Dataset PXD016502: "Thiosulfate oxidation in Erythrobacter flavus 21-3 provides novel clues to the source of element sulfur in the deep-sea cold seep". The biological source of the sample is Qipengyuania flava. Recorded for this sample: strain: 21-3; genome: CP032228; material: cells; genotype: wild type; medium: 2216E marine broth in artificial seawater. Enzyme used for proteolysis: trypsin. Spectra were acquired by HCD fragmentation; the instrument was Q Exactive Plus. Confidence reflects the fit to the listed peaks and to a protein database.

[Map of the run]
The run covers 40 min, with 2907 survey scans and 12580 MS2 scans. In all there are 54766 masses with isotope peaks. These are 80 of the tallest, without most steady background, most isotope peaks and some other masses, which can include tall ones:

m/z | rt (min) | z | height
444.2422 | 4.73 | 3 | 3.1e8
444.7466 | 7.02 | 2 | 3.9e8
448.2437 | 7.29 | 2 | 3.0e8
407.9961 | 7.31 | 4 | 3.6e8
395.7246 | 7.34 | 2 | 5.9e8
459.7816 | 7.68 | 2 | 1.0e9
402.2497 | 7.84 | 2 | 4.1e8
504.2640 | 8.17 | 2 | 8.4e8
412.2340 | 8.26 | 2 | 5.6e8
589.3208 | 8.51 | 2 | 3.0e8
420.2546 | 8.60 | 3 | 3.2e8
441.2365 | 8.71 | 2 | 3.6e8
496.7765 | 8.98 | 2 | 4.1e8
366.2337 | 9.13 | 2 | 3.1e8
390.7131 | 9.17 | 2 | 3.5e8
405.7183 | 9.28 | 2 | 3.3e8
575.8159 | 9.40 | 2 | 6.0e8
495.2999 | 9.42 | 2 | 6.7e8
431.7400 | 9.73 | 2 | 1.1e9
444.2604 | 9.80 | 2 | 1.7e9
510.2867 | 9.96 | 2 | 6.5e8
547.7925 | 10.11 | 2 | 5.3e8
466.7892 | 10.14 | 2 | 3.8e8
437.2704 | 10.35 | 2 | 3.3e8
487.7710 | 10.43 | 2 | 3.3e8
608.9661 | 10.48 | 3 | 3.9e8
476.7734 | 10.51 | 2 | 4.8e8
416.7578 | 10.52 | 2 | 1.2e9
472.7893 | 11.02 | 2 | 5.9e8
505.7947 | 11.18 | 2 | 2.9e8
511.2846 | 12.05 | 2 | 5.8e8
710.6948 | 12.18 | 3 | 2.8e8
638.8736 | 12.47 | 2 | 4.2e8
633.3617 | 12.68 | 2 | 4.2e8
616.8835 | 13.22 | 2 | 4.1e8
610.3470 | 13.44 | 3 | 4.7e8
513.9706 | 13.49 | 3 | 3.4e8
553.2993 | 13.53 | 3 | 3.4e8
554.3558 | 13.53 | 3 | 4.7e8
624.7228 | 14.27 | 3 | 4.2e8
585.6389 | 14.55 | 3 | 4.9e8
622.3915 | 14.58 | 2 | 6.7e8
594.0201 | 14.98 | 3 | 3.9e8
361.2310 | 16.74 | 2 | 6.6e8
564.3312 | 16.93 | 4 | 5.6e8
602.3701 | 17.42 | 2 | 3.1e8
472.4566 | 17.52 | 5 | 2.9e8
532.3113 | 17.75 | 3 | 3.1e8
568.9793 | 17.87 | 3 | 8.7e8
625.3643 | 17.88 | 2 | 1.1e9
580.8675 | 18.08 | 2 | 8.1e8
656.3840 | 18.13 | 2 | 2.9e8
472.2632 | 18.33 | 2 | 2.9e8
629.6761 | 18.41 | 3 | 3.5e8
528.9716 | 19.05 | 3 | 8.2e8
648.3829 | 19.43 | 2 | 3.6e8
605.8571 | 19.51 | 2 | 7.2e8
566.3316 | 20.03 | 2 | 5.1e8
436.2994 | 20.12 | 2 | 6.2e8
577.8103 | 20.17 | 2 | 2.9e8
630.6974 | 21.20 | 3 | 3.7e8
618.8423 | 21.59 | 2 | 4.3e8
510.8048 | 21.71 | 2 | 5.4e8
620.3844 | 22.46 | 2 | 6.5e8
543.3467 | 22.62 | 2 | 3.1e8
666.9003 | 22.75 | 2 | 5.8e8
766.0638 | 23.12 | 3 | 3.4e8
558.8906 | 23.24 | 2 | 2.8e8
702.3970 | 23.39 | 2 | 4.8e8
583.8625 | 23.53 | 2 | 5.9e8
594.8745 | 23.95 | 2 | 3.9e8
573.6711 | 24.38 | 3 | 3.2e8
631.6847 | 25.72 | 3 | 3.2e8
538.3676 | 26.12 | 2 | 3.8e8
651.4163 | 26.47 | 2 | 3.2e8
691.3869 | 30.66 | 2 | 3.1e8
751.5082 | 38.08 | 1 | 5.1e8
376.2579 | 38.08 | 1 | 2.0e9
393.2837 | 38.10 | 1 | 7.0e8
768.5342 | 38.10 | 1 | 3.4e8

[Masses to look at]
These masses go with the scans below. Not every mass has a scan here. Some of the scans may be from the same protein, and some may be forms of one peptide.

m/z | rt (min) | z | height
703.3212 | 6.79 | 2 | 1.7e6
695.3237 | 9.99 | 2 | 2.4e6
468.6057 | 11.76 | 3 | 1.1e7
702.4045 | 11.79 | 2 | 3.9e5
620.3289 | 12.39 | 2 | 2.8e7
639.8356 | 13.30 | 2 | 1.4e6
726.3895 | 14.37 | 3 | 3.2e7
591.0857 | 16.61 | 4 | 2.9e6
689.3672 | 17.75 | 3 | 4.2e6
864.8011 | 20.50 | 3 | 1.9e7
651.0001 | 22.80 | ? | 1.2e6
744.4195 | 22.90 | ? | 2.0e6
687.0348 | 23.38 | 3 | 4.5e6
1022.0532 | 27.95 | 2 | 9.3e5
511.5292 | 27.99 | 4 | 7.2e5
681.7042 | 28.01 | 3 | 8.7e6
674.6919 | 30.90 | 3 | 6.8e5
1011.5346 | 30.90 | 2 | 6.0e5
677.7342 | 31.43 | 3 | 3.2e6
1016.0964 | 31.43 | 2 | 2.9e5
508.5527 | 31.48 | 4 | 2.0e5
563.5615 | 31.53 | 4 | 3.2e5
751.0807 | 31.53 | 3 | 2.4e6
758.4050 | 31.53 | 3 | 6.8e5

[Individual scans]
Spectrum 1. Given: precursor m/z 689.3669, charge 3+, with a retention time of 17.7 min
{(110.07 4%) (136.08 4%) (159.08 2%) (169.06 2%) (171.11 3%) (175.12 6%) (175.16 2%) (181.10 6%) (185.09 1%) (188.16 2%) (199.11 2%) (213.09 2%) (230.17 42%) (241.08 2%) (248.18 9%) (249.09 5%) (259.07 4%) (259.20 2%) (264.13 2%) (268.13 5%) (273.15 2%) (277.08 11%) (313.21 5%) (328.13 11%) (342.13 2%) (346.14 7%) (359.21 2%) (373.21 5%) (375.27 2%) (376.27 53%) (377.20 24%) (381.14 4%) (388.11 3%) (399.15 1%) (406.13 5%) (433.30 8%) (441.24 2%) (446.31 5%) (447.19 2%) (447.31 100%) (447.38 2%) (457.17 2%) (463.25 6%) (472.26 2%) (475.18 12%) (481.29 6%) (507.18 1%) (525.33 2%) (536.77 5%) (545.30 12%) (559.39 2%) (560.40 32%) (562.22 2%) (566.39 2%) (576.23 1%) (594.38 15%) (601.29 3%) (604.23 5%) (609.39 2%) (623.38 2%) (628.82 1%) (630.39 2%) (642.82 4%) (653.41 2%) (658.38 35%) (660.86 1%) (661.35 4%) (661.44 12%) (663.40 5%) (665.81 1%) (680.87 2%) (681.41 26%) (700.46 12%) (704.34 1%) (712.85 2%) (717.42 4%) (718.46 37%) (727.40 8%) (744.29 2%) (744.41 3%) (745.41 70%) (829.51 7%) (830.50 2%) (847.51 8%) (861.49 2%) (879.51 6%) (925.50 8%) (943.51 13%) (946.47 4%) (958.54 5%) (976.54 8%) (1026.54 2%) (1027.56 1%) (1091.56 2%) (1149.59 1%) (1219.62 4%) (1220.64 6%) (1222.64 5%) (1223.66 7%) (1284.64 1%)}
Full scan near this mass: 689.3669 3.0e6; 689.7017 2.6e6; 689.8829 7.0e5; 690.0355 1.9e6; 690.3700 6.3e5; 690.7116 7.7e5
Assignments: 376.27: y1+, 447.31: y2+, 560.40: y3+, 661.44: y4+, 718.46: y5+, 847.51: y6+, 661.35: y10++, 377.20: b1+, 545.30: b3+, 658.38: b4+, 745.41: b5+, 943.51: b7+, 700.46: y5-H2O+, 958.54: y7-H2O+, 481.29: b3-CH4SO+, 594.38: b4-CH4SO+, 681.41: b5-CH4SO+, 727.40: b5-H2O+, 925.50: b7-H2O+, 1284.64: b10-CH4SO+, 630.39: a4+, 717.42: a5+, 159.08: int. GT, 171.11: int. PT-CO, 181.10: int. PT-H2O, 185.09: int. SP, 199.11: int. PT, 249.09: int. TM(ox), 259.07: int. M(ox)E-H2O, 277.08: int. M(ox)E, 328.13: int. PTM(ox)-H2O, 346.14: int. PTM(ox), 388.11: int. M(ox)EE-H2O, 406.13: int. M(ox)EE, 475.18: int. PTM(ox)E, 507.18: int. TM(ox)EE, 604.23: int. PTM(ox)EE, 230.17: whole tag
Call: (tmt)-M(ox)PALSPTM(ox)EEGTLAK(tmt) (very strong, 99%)
Source protein: Pyruvate dehydrogenase E1 component subunit beta (pdhAb, A0A3T1CIX1, Qipengyuania flava)

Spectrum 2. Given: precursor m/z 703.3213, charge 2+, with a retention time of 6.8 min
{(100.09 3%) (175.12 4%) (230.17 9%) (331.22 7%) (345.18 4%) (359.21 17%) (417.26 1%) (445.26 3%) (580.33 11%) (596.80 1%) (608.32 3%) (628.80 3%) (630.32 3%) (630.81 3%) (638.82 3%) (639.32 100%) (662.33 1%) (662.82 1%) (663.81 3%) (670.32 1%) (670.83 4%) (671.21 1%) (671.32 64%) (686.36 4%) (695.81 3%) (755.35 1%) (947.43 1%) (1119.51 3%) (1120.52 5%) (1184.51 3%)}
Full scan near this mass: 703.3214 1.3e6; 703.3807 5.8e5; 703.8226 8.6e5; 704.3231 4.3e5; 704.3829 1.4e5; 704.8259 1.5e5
Assignments: 175.12: y1+, 331.22: b1+, 445.26: b2+, 608.32: b3+, 755.35: b4+, 417.26: a2+, 580.33: a3+, 671.32: precursor-CH4SO++, 230.17: whole tag
Call: (tmt)-TNYM(ox)SGGQM(ox)R (strong, 90%)
Source protein: Pyruvate dehydrogenase E1 component subunit beta (pdhAb, A0A3T1CIX1, Qipengyuania flava)

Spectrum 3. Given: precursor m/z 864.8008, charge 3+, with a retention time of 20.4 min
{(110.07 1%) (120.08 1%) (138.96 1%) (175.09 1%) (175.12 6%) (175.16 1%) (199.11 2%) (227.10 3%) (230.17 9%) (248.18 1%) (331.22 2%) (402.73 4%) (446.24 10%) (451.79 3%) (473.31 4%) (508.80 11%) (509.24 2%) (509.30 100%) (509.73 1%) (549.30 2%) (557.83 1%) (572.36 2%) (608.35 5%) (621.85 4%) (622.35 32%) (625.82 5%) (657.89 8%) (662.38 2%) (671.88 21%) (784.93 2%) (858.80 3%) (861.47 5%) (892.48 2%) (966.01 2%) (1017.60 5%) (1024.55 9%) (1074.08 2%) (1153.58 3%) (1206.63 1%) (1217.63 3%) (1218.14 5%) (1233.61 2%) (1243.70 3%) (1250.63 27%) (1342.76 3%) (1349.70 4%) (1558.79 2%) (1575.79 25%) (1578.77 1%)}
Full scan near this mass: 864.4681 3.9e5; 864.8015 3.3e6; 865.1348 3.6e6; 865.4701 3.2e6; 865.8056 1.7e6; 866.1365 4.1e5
Assignments: 175.12: y1+, 549.30: y5+, 662.38: y6+, 1024.55: y10+, 1153.58: y11+, 1250.63: y12+, 625.82: y12++, 1349.70: y13+, 1575.79: y15+, 1074.08: y18++, 331.22: b1+, 446.24: b2+, 451.79: b4++, 1017.60: b5+, 509.30: b5++, 557.83: b6++, 1243.70: b7+, 622.35: b7++, 1342.76: b8+, 671.88: b8++, 784.93: b10++, 892.48: b13++, 966.01: b14++, 1233.61: y12-NH3+, 858.80: precursor-H2O+++, 199.11: int. PE-CO, 227.10: int. PE, 572.36: int. DVK(tmt), 120.08: Imm-F, 230.17: whole tag
Call: (tmt)-TDVK(tmt)DPEVPEGTGFISTSVR (very strong, 99%)
Source protein: Pyruvate dehydrogenase E1 component subunit beta (pdhAb, A0A3T1CIX1, Qipengyuania flava)

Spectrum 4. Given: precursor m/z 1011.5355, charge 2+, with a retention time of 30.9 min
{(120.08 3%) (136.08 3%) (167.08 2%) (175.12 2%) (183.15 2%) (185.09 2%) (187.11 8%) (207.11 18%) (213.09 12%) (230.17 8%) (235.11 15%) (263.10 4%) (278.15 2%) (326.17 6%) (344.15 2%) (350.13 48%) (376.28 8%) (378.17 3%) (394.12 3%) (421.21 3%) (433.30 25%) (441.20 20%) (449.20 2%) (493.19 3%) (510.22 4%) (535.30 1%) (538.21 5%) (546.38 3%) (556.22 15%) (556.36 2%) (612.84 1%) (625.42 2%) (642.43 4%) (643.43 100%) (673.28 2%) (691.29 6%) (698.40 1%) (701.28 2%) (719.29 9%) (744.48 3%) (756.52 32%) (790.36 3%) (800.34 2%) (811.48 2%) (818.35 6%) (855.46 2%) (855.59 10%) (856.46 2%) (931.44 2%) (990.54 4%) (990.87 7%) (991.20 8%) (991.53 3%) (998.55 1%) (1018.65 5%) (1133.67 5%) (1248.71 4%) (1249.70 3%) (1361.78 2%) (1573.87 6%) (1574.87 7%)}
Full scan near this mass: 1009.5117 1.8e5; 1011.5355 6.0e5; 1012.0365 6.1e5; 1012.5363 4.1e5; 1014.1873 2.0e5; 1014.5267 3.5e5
Assignments: 376.28: y1+, 433.30: y2+, 546.38: y3+, 643.43: y4+, 756.52: y5+, 855.59: y6+, 1018.65: y7+, 1133.67: y8+, 1361.78: y10+, 1573.87: y12+, 235.11: b2+, 350.13: b3+, 449.20: b4+, 625.42: y4-H2O+, 207.11: a2+, 421.21: a4+, 185.09: int. PD-CO, 213.09: int. PD, 263.10: int. FD, 326.17: int. PDL, 344.15: int. DLD, 378.17: int. DYV, 394.12: int. DDY, 441.20: int. PDLD, 493.19: int. DDYV, 556.22: int. PDLDD, 719.29: int. PDLDDY, 120.08: Imm-F, 136.08: Imm-Y, 230.17: whole tag, 1574.87: y12+ isotope
Call: SFDVPDLDDYVLPIGK(tmt) (very strong, 99%)
Source protein: Pyruvate dehydrogenase E1 component subunit beta (pdhAb, A0A3T1CIX1, Qipengyuania flava)

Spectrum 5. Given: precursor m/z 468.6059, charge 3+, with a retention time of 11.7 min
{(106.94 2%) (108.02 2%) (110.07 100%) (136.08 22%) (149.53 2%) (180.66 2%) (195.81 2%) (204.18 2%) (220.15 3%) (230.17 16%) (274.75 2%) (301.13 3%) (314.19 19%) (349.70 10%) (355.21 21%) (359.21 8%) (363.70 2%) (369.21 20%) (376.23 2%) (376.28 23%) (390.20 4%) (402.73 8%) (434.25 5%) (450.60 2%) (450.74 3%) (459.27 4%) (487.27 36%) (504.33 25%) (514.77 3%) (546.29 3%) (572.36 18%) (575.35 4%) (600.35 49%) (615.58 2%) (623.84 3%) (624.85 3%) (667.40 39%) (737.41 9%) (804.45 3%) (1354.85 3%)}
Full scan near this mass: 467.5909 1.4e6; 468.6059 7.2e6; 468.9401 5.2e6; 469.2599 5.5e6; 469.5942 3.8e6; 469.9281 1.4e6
Assignments: 376.28: y1+, 504.33: y2+, 667.40: y3+, 804.45: y4+, 402.73: y4++, 459.27: y5++, 359.21: b1+, 487.27: b2+, 600.35: b3+, 737.41: b4+, 369.21: b4++, 450.74: b5++, 514.77: b6++, 572.36: a3+, 301.13: int. HY, 110.07: Imm-H, 136.08: Imm-Y, 230.17: whole tag
Call: (tmt)-EQLHYQK(tmt) (very strong, 99%)
Source protein: VWFA domain-containing protein (EKJ_21410, A0A3T1CJW8, Qipengyuania flava)

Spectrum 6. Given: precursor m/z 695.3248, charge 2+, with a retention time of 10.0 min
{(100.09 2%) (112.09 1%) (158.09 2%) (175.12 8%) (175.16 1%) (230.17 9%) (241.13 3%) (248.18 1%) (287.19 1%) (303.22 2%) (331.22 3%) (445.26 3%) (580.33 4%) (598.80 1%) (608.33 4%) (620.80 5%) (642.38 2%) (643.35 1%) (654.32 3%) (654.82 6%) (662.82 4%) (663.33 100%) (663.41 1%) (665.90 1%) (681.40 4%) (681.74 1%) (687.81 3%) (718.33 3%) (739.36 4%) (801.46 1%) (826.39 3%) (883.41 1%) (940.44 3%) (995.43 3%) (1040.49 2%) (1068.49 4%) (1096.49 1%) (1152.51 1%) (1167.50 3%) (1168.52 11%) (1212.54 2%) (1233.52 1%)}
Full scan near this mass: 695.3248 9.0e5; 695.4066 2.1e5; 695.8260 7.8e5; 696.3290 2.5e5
Against scan 2, this peptide measures about 15.99 Da lighter. Recurring here: scan 2's b1+, b2+, b3+ and y1+. Shifted by that mass: scan 2's b4+ to 739.36.
Assignments: 175.12: y1+, 331.22: b1+, 445.26: b2+, 608.33: b3+, 739.36: b4+, 826.39: b5+, 883.41: b6+, 940.44: b7+, 1068.49: b8+, 158.09: y1-NH3+, 718.33: y7-CH4SO+, 995.43: y9-CH4SO+, 303.22: a1+, 580.33: a3+, 663.33: precursor-CH4SO++, 112.09: Imm-R-NH3, 230.17: whole tag
Call: (tmt)-TNYMSGGQM(ox)R (very strong, 99%)
Source protein: Pyruvate dehydrogenase E1 component subunit beta (pdhAb, A0A3T1CIX1, Qipengyuania flava)

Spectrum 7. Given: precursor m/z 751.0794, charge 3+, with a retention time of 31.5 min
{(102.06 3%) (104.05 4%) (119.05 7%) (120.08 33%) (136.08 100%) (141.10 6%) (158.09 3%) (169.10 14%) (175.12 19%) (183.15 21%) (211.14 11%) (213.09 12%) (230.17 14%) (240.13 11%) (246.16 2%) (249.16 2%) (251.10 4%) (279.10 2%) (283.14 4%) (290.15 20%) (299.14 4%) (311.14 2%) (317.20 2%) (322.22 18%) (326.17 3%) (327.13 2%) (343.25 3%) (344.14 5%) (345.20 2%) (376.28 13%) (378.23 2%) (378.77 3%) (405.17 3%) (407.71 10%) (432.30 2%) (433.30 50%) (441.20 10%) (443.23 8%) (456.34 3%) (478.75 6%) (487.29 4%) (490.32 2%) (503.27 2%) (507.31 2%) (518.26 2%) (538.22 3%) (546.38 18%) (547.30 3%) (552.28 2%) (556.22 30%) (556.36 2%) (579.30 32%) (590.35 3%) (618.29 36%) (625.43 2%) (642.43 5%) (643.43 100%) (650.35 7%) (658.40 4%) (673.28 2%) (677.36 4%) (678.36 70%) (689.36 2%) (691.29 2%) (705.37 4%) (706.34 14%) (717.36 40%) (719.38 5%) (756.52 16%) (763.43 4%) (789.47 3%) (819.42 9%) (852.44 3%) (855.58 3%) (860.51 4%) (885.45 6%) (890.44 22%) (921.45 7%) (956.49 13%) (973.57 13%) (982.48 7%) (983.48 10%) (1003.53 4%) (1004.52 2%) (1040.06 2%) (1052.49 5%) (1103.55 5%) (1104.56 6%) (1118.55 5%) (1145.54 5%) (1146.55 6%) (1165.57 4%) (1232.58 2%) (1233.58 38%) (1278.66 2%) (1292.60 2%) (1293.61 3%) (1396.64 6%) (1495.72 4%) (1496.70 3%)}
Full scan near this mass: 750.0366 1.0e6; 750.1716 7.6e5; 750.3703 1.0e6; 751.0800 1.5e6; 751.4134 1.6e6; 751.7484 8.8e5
Against scan 4, the neutral mass is about 229.16 Da heavier. Recurring here: scan 4's y1+, y2+, y3+, y4+, y5+ and y6+. Shifted by that mass: scan 4's b3+ to 579.30, b4+ to 678.36.
Assignments: 376.28: y1+, 433.30: y2+, 546.38: y3+, 643.43: y4+, 322.22: y4++, 756.52: y5+, 378.77: y5++, 855.58: y6+, 317.20: b1+, 579.30: b3+, 678.36: b4+, 890.44: b6+, 1003.53: b7+, 1118.55: b8+, 1233.58: b9+, 1396.64: b10+, 1495.72: b11+, 625.43: y4-H2O+, 183.15: int. LP-CO, 211.14: int. LP, 213.09: int. PD, 251.10: int. DY-CO, 279.10: int. DY, 326.17: int. PDL, 344.14: int. DLD, 441.20: int. PDLD, 556.22: int. PDLDD, 120.08: Imm-F, 136.08: Imm-Y, 230.17: whole tag
Call: (tmt)-SFDVPDLDDYVLPIGK(tmt) (very strong, 99%)
Source protein: Pyruvate dehydrogenase E1 component subunit beta (pdhAb, A0A3T1CIX1, Qipengyuania flava)
Likely also present: (tmt)-DSADVPAAFYYLSTLDDR, charge 3, m/z 750.04; its peaks: 175.12: y1+, 290.15: y2+, 405.17: y3+, 503.27: b3+, 518.26: y4+, 618.29: b4+, 706.34: y6+, 717.36: b5+, 819.42: y7+, 885.45: b7+, 956.49: b8+, 982.48: y8+, 1103.55: b9+, 1145.54: y9+

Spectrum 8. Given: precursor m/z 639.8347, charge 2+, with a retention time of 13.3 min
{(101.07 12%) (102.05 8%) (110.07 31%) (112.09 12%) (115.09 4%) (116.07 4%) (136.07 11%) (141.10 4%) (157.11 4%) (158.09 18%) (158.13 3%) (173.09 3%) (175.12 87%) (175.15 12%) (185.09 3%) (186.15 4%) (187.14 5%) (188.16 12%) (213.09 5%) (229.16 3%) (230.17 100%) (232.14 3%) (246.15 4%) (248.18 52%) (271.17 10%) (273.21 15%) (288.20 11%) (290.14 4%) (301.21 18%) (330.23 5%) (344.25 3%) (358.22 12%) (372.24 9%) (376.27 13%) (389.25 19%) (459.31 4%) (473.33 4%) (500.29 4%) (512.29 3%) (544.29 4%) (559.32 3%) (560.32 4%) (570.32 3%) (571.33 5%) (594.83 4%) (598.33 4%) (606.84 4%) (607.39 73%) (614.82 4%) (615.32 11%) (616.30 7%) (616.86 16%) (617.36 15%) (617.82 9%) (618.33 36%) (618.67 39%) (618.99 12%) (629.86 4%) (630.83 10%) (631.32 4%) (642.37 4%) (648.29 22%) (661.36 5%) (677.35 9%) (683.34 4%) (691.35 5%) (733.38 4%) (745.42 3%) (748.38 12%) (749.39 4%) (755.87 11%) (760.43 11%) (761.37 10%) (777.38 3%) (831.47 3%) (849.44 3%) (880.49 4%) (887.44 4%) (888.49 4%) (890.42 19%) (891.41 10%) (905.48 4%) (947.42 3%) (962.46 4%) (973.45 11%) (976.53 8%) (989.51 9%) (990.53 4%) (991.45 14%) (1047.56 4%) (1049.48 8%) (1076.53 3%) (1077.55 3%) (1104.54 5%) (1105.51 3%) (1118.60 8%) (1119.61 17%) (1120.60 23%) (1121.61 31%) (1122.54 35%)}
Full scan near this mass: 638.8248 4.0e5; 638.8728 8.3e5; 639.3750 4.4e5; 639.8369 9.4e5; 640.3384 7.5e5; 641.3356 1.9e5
Assignments: 175.12: y1+, 288.20: y2+, 389.25: y3+, 745.42: y6+, 962.46: y8+, 648.29: b4+, 761.37: b5+, 890.42: b6+, 991.45: b7+, 1104.54: b8+, 157.11: y1-H2O+, 158.09: y1-NH3+, 271.17: y2-NH3+, 500.29: y4-H2O+, 887.44: y7-H2O+, 973.45: b7-H2O+, 630.83: precursor-H2O++, 631.32: precursor-NH3++, 102.05: Imm-E, 112.09: Imm-R-NH3, 230.17: whole tag
Call: (tmt)-SGC(cam)NLETIR (very strong, 99%)
Source protein: MerR family transcriptional regulator (D0Y83_01895, A0A5P6N838, Qipengyuania flava)

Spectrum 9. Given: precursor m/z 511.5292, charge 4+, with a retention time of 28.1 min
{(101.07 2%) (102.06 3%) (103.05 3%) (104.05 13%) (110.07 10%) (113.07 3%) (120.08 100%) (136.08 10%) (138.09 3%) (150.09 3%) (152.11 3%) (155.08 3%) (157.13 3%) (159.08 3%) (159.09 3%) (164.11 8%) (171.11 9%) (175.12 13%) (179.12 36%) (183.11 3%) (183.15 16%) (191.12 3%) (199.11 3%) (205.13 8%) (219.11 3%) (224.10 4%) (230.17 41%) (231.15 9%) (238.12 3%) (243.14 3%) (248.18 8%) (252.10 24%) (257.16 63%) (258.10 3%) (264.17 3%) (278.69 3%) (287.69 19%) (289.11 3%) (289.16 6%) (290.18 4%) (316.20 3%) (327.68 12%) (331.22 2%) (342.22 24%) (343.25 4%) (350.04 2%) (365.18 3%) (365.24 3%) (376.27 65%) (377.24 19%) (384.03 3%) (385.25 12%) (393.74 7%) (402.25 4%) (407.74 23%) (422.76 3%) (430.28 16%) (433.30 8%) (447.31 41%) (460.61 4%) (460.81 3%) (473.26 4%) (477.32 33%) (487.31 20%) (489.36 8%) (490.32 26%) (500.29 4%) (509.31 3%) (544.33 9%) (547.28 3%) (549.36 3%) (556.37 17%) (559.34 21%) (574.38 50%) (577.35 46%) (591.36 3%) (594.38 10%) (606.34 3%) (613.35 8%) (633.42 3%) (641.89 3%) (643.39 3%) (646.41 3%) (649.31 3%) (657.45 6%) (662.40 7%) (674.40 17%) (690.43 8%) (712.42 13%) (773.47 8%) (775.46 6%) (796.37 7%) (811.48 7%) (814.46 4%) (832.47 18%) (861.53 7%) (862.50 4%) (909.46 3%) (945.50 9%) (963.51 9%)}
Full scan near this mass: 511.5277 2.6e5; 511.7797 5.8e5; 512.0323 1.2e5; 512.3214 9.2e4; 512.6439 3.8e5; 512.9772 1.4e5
Assignments: 376.27: y1+, 477.32: y2+, 574.38: y3+, 287.69: y3++, 377.24: b1+, 490.32: b2+, 577.35: b3+, 674.40: b4+, 775.46: b5+, 832.47: b6+, 963.51: b7+, 556.37: y3-H2O+, 278.69: y3-H2O++, 559.34: b3-H2O+, 814.46: b6-H2O+, 945.50: b7-H2O+, 549.36: a3+, 646.41: a4+, 159.08: int. TG, 171.11: int. PT-CO, 191.12: int. FA-CO, 199.11: int. PT, 219.11: int. FA, 289.11: int. SSN, 104.05: Imm-M, 120.08: Imm-F, 230.17: whole tag
Call: (tmt)-FLSPTGMFASSNPTK(tmt) (very strong, 99%)
Source protein: VWFA domain-containing protein (EKJ_21410, A0A3T1CJW8, Qipengyuania flava)

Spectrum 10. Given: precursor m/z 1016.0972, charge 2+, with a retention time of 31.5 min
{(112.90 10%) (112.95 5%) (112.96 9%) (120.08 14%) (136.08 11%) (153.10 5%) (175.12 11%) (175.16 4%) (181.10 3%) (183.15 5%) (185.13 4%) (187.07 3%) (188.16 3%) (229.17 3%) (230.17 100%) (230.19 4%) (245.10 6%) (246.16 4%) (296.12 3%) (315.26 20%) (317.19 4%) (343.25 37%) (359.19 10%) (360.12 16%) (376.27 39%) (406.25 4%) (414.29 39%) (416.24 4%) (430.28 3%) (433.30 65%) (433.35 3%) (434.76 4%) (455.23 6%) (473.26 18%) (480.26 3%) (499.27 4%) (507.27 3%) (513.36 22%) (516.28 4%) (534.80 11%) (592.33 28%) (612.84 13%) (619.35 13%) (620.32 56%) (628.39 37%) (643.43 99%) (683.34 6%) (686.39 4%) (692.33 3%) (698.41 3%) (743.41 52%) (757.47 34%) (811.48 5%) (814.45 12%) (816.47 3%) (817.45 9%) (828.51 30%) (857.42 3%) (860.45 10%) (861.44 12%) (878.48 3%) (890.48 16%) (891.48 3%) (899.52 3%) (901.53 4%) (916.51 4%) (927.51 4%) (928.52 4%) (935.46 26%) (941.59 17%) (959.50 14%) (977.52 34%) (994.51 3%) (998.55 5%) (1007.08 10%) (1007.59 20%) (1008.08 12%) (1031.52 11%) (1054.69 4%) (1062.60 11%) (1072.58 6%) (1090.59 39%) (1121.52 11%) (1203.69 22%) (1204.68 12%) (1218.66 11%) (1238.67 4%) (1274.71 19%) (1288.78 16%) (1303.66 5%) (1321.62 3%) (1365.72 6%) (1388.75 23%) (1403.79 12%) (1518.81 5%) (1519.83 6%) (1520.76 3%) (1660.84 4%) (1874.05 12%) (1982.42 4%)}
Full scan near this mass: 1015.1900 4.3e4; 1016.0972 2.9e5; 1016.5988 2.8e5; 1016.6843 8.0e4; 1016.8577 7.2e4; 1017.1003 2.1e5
Assignments: 376.27: y1+, 433.30: y2+, 643.43: y4+, 757.47: y5+, 828.51: y6+, 941.59: y7+, 1054.69: y8+, 1288.78: y10+, 1403.79: y11+, 1518.81: y12+, 343.25: b1+, 414.29: b2+, 513.36: b3+, 628.39: b4+, 743.41: b5+, 890.48: b6+, 977.52: b7+, 1090.59: b8+, 1203.69: b9+, 1274.71: b10+, 1388.75: b11+, 811.48: y6-NH3+, 959.50: b7-H2O+, 1072.58: b8-H2O+, 315.26: a1+, 1062.60: a8+, 1007.08: precursor-H2O++, 1007.59: precursor-NH3++, 185.13: int. LA, 120.08: Imm-F, 230.17: whole tag, 1519.83: y12+ isotope
Call: (tmt)-LAVDDFSLLANPIGK(tmt) (very strong, 99%)
Source protein: histidine kinase (D0Y83_01765, A0A5P6N806, Qipengyuania flava)

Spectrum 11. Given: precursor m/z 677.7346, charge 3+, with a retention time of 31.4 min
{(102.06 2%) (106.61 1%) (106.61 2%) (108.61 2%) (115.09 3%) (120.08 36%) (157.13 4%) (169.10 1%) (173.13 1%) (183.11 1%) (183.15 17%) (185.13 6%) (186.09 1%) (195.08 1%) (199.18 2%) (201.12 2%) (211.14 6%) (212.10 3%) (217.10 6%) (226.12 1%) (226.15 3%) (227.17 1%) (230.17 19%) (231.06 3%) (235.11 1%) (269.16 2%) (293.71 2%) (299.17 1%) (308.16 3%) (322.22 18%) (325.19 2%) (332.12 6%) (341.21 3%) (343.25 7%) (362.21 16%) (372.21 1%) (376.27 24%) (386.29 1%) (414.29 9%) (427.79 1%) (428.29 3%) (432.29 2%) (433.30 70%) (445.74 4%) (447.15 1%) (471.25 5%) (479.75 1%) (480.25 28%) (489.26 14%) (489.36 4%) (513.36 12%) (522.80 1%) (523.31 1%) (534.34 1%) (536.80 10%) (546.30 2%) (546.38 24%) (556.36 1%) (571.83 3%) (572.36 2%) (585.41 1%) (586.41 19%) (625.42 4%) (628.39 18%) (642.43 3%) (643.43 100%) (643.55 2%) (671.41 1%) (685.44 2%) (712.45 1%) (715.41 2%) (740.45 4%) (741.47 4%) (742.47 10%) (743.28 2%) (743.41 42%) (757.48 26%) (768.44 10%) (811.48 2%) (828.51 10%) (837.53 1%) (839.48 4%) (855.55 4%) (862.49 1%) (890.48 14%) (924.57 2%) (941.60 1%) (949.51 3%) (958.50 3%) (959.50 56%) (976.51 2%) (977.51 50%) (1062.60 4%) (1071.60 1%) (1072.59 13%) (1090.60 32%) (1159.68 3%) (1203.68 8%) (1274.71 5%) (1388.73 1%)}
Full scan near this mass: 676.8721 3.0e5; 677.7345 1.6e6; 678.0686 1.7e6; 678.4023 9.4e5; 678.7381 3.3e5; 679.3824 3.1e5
Same neutral mass as scan 10, in a different charge state and at about the same time. Recurring here: scan 10's b9+, b10+, y1+, y2+, y4+, y5+, y6+ and y7+.
Assignments: 376.27: y1+, 433.30: y2+, 546.38: y3+, 643.43: y4+, 322.22: y4++, 757.48: y5+, 828.51: y6+, 941.60: y7+, 343.25: b1+, 414.29: b2+, 513.36: b3+, 628.39: b4+, 743.41: b5+, 890.48: b6+, 977.51: b7+, 1090.60: b8+, 1203.68: b9+, 1274.71: b10+, 625.42: y4-H2O+, 740.45: y5-NH3+, 924.57: y7-NH3+, 959.50: b7-H2O+, 1072.59: b8-H2O+, 386.29: a2+, 715.41: a5+, 862.49: a6+, 949.51: a7+, 1062.60: a8+, 157.13: int. LA-CO, 173.13: int. SL-CO, 183.11: int. SL-H2O, 183.15: int. PI-CO, 185.13: int. LA, 186.09: int. AN, 199.18: int. LL-CO, 201.12: int. SL, 211.14: int. PI, 212.10: int. NP, 217.10: int. FS-H2O, 227.17: int. LL, 231.06: int. DD, 235.11: int. FS, 299.17: int. LAN, 325.19: int. NPI, 120.08: Imm-F, 230.17: whole tag
Call: (tmt)-LAVDDFSLLANPIGK(tmt) (very strong, 99%)
Source protein: histidine kinase (D0Y83_01765, A0A5P6N806, Qipengyuania flava)

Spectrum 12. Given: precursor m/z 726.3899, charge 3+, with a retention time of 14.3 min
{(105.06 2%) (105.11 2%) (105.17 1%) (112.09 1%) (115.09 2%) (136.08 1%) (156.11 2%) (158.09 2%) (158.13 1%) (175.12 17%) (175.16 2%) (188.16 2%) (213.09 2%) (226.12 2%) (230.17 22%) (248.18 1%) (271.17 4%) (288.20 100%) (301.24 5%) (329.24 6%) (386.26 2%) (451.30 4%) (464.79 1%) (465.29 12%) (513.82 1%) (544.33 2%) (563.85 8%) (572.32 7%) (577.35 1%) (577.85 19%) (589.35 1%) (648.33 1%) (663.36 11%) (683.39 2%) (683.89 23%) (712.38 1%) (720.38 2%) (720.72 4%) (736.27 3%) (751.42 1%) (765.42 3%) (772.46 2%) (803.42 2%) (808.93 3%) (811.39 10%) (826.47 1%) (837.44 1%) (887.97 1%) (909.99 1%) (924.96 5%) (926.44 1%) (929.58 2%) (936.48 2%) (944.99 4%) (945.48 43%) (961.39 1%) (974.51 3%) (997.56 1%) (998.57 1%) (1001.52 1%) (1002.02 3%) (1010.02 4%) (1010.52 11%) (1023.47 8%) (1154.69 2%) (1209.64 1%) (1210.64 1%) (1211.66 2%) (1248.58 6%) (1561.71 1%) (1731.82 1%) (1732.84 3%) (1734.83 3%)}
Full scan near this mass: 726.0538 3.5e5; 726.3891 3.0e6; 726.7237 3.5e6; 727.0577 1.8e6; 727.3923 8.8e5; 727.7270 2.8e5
Assignments: 175.12: y1+, 288.20: y2+, 648.33: y6+, 811.39: y7+, 1023.47: y9+, 1248.58: y11+, 803.42: y12++, 924.96: y15++, 329.24: b1+, 386.26: b2+, 572.32: b4+, 929.58: b5+, 465.29: b5++, 513.82: b6++, 1154.69: b7+, 577.85: b7++, 683.89: b9++, 765.42: b10++, 808.93: b11++, 837.44: b12++, 887.97: b13++, 945.48: b14++, 1002.02: b15++, 158.09: y1-NH3+, 271.17: y2-NH3+, 936.48: b14-H2O++, 301.24: a1+, 544.33: a4+, 720.38: precursor-H2O+++, 720.72: precursor-NH3+++, 213.09: int. PD, 226.12: int. PQ, 112.09: Imm-R-NH3, 136.08: Imm-Y, 230.17: whole tag
Call: (tmt)-VGGEK(tmt)PQPDYSGTDIR (very strong, 99%)
Source protein: histidine kinase (D0Y83_01765, A0A5P6N806, Qipengyuania flava)

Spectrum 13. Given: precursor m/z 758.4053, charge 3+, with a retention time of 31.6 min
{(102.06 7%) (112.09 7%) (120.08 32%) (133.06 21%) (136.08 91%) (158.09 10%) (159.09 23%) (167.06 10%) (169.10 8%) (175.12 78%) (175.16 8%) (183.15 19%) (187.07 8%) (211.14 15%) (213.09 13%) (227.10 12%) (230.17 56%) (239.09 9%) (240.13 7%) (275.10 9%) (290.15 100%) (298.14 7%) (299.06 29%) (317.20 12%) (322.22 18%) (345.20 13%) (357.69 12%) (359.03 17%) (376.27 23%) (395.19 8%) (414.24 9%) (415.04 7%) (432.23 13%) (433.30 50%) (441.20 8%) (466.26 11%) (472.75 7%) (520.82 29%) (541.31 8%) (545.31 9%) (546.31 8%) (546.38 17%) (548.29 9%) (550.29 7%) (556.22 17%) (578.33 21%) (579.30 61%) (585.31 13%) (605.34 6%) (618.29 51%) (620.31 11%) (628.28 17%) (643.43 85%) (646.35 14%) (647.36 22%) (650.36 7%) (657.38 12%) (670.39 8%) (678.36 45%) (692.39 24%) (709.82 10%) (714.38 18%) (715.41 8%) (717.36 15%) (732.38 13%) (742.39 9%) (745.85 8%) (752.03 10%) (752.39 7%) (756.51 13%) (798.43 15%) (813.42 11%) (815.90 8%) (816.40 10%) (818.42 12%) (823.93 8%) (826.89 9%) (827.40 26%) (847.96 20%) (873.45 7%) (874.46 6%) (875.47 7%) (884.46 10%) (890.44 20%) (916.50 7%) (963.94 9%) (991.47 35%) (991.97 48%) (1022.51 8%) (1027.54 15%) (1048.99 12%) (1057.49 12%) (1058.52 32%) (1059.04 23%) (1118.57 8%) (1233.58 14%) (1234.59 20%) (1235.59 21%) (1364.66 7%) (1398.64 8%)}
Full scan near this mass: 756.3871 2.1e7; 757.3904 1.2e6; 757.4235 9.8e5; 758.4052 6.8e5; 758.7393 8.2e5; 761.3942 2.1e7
Assignments: no assignments
Call: none found

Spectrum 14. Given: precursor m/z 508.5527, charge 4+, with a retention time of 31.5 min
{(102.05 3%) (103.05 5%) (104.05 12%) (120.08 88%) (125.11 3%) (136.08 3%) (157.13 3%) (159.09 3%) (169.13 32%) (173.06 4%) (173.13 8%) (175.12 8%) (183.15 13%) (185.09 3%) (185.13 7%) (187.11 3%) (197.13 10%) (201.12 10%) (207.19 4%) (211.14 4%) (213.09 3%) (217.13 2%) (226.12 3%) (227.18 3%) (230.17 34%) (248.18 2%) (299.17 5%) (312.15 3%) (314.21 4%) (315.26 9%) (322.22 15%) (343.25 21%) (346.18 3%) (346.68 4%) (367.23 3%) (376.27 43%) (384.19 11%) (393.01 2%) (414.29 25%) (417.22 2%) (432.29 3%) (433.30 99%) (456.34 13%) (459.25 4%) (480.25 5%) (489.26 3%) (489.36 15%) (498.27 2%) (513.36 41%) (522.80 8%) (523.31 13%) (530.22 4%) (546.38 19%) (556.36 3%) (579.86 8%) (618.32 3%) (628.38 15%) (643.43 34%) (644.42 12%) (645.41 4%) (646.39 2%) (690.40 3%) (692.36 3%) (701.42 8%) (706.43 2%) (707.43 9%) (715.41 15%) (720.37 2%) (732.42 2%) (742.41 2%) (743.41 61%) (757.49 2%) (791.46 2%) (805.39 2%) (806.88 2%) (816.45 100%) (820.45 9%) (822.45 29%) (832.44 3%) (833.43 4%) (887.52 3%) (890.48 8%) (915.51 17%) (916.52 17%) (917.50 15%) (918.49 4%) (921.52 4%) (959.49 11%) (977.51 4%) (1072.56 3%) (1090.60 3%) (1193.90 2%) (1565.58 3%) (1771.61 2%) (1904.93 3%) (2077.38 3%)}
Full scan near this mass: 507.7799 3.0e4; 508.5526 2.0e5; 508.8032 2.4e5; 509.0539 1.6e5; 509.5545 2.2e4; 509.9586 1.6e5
The same neutral mass as scan 11, at another charge and at about the same time. Recurring here: that scan's b6+, b7+, b8+, y1+, y2+, y3+, y4+ and y4++.
Assignments: 376.27: y1+, 433.30: y2+, 546.38: y3+, 643.43: y4+, 322.22: y4++, 343.25: b1+, 414.29: b2+, 513.36: b3+, 628.38: b4+, 743.41: b5+, 890.48: b6+, 977.51: b7+, 1090.60: b8+, 959.49: b7-H2O+, 315.26: a1+, 715.41: a5+, 157.13: int. LA-CO, 173.13: int. SL-CO, 183.15: int. PI-CO, 185.13: int. LA, 201.12: int. SL, 211.14: int. PI, 227.18: int. LL, 299.17: int. LAN, 314.21: int. SLL, 120.08: Imm-F, 230.17: whole tag
Call: (tmt)-LAVDDFSLLANPIGK(tmt) (very strong, 99%)
Source protein: histidine kinase (D0Y83_01765, A0A5P6N806, Qipengyuania flava)

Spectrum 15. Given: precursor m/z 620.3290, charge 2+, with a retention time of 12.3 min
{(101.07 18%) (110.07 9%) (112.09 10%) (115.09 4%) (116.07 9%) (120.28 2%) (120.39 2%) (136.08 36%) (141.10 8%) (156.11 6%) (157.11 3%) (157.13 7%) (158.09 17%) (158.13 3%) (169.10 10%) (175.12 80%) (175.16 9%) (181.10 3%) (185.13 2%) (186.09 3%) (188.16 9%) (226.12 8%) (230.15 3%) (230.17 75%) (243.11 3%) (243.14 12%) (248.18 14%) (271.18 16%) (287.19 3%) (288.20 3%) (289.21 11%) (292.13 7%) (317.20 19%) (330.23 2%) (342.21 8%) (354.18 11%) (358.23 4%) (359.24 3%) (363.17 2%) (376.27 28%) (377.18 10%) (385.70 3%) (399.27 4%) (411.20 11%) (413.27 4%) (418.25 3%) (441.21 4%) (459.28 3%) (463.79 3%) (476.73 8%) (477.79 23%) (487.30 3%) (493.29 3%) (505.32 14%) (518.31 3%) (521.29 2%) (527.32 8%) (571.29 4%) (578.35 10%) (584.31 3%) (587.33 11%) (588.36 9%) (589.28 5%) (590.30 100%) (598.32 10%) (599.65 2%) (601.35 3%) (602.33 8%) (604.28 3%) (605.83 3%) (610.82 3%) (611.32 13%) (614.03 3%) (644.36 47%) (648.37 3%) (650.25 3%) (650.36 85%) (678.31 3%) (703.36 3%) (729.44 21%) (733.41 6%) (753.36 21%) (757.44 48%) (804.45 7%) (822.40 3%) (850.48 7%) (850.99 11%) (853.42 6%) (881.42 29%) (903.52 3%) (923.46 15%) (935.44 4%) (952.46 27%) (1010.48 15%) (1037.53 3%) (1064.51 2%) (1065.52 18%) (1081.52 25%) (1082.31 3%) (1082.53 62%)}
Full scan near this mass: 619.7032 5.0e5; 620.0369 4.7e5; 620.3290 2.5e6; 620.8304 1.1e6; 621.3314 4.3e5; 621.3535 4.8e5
Assignments: 175.12: y1+, 288.20: y2+, 359.24: y3+, 487.30: y4+, 650.36: y5+, 822.40: y7+, 923.46: y8+, 317.20: b1+, 418.25: b2+, 590.30: b4+, 753.36: b5+, 881.42: b6+, 952.46: b7+, 157.11: y1-H2O+, 158.09: y1-NH3+, 271.18: y2-NH3+, 342.21: y3-NH3+, 935.44: b7-NH3+, 289.21: a1+, 853.42: a6+, 611.32: precursor-H2O++, 363.17: int. YQA, 101.07: Imm-Q, 112.09: Imm-R-NH3, 136.08: Imm-Y, 230.17: whole tag
Call: (tmt)-STGDYQALR (very strong, 99%)
Source protein: histidine kinase (D0Y83_01765, A0A5P6N806, Qipengyuania flava)

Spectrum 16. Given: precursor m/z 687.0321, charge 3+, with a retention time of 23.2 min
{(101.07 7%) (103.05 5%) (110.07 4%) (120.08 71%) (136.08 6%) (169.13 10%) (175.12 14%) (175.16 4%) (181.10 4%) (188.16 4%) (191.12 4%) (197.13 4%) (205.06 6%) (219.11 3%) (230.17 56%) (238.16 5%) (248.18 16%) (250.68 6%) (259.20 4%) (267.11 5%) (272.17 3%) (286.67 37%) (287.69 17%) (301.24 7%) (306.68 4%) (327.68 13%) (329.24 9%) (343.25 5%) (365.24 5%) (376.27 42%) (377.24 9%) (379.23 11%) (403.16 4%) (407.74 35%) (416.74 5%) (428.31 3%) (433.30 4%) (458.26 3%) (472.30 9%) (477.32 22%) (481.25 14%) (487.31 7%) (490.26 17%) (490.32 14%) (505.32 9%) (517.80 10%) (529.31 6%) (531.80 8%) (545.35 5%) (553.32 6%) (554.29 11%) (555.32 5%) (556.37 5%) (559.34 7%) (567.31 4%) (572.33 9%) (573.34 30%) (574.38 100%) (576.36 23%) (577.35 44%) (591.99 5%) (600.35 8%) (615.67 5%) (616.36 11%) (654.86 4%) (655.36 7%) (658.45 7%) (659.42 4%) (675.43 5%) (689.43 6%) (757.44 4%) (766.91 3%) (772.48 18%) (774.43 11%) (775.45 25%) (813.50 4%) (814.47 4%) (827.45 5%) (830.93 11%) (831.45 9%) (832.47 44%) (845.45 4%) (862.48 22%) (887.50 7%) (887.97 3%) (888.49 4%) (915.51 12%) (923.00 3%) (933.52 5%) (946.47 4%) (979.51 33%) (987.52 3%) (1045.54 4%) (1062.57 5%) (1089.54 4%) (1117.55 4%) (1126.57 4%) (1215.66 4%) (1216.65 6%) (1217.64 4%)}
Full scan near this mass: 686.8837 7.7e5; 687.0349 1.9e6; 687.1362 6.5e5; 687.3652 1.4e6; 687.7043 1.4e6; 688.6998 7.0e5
Against scan 9, the neutral mass is about 15.99 Da heavier. The peaks in common include scan 9's b2+, b3+, b5+, b6+, y1+, y2+, y3+ and y3++. Shifted by that mass: scan 9's b7+ to 979.51.
Assignments: 376.27: y1+, 477.32: y2+, 574.38: y3+, 287.69: y3++, 862.48: y6+, 933.52: y7+, 377.24: b1+, 490.32: b2+, 577.35: b3+, 775.45: b5+, 832.47: b6+, 979.51: b7+, 1126.57: b8+, 556.37: y3-H2O+, 379.23: y5-H2O++, 845.45: y6-NH3+, 915.51: y7-H2O+, 458.26: y7-H2O++, 1062.57: y8-H2O+, 531.80: y8-H2O++, 559.34: b3-H2O+, 757.44: b5-H2O+, 814.47: b6-H2O+, 191.12: int. FA-CO, 205.06: int. GM(ox), 219.11: int. FA, 403.16: int. PTGM(ox), 120.08: Imm-F, 230.17: whole tag
Call: (tmt)-FLSPTGM(ox)FASSNPTK(tmt) (very strong, 99%)
Source protein: VWFA domain-containing protein (EKJ_21410, A0A3T1CJW8, Qipengyuania flava)

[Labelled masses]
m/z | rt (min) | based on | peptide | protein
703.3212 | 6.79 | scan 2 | (tmt)-TNYM(ox)SGGQM(ox)R | pdhAb
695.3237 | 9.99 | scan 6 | (tmt)-TNYMSGGQM(ox)R | pdhAb
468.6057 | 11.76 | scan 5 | (tmt)-EQLHYQK(tmt) | VWFA domain-containing protein (A0A3T1CJW8)
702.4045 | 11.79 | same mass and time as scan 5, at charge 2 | (tmt)-EQLHYQK(tmt) | VWFA domain-containing protein (A0A3T1CJW8)
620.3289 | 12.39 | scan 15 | (tmt)-STGDYQALR | histidine kinase (A0A5P6N806)
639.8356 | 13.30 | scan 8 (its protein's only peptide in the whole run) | (tmt)-SGC(cam)NLETIR | MerR family transcriptional regulator (A0A5P6N838) (rests on one peptide)
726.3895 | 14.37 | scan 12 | (tmt)-VGGEK(tmt)PQPDYSGTDIR | histidine kinase (A0A5P6N806)
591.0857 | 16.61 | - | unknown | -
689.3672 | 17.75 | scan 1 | (tmt)-M(ox)PALSPTM(ox)EEGTLAK(tmt) | pdhAb
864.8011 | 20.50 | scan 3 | (tmt)-TDVK(tmt)DPEVPEGTGFISTSVR | pdhAb
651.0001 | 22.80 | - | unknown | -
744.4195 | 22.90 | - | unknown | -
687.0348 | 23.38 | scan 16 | (tmt)-FLSPTGM(ox)FASSNPTK(tmt) | VWFA domain-containing protein (A0A3T1CJW8)
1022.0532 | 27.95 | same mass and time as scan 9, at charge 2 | (tmt)-FLSPTGMFASSNPTK(tmt) | VWFA domain-containing protein (A0A3T1CJW8)
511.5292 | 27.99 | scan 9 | (tmt)-FLSPTGMFASSNPTK(tmt) | VWFA domain-containing protein (A0A3T1CJW8)
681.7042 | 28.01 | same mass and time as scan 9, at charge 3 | (tmt)-FLSPTGMFASSNPTK(tmt) | VWFA domain-containing protein (A0A3T1CJW8)
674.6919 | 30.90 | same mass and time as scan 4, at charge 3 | SFDVPDLDDYVLPIGK(tmt) | pdhAb
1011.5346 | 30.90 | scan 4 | SFDVPDLDDYVLPIGK(tmt) | pdhAb
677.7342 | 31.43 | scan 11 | (tmt)-LAVDDFSLLANPIGK(tmt) | histidine kinase (A0A5P6N806)
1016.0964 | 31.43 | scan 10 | (tmt)-LAVDDFSLLANPIGK(tmt) | histidine kinase (A0A5P6N806)
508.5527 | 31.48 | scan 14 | (tmt)-LAVDDFSLLANPIGK(tmt) | histidine kinase (A0A5P6N806)
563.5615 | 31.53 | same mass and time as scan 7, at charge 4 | (tmt)-SFDVPDLDDYVLPIGK(tmt) | pdhAb
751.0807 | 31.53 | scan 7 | (tmt)-SFDVPDLDDYVLPIGK(tmt) | pdhAb
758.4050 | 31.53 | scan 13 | unknown | -

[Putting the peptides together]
- Scans 1, 2, 3, 4, 6 and 7: 4 peptides of Pyruvate dehydrogenase E1 component subunit beta (pdhAb, A0A3T1CIX1, Qipengyuania flava). These scans cover residues 7-21, 126-145, 239-248 and 318-333 of its 465 residues.
- Scans 5, 9 and 16: 2 peptides of VWFA domain-containing protein (EKJ_21410, A0A3T1CJW8, Qipengyuania flava). These scans cover residues 216-222 and 408-422 of its 536 residues.
- Scans 10, 11, 12, 14 and 15: 3 peptides of histidine kinase (D0Y83_01765, A0A5P6N806, Qipengyuania flava). These scans cover residues 230-245, 261-275 and 394-402 of its 806 residues.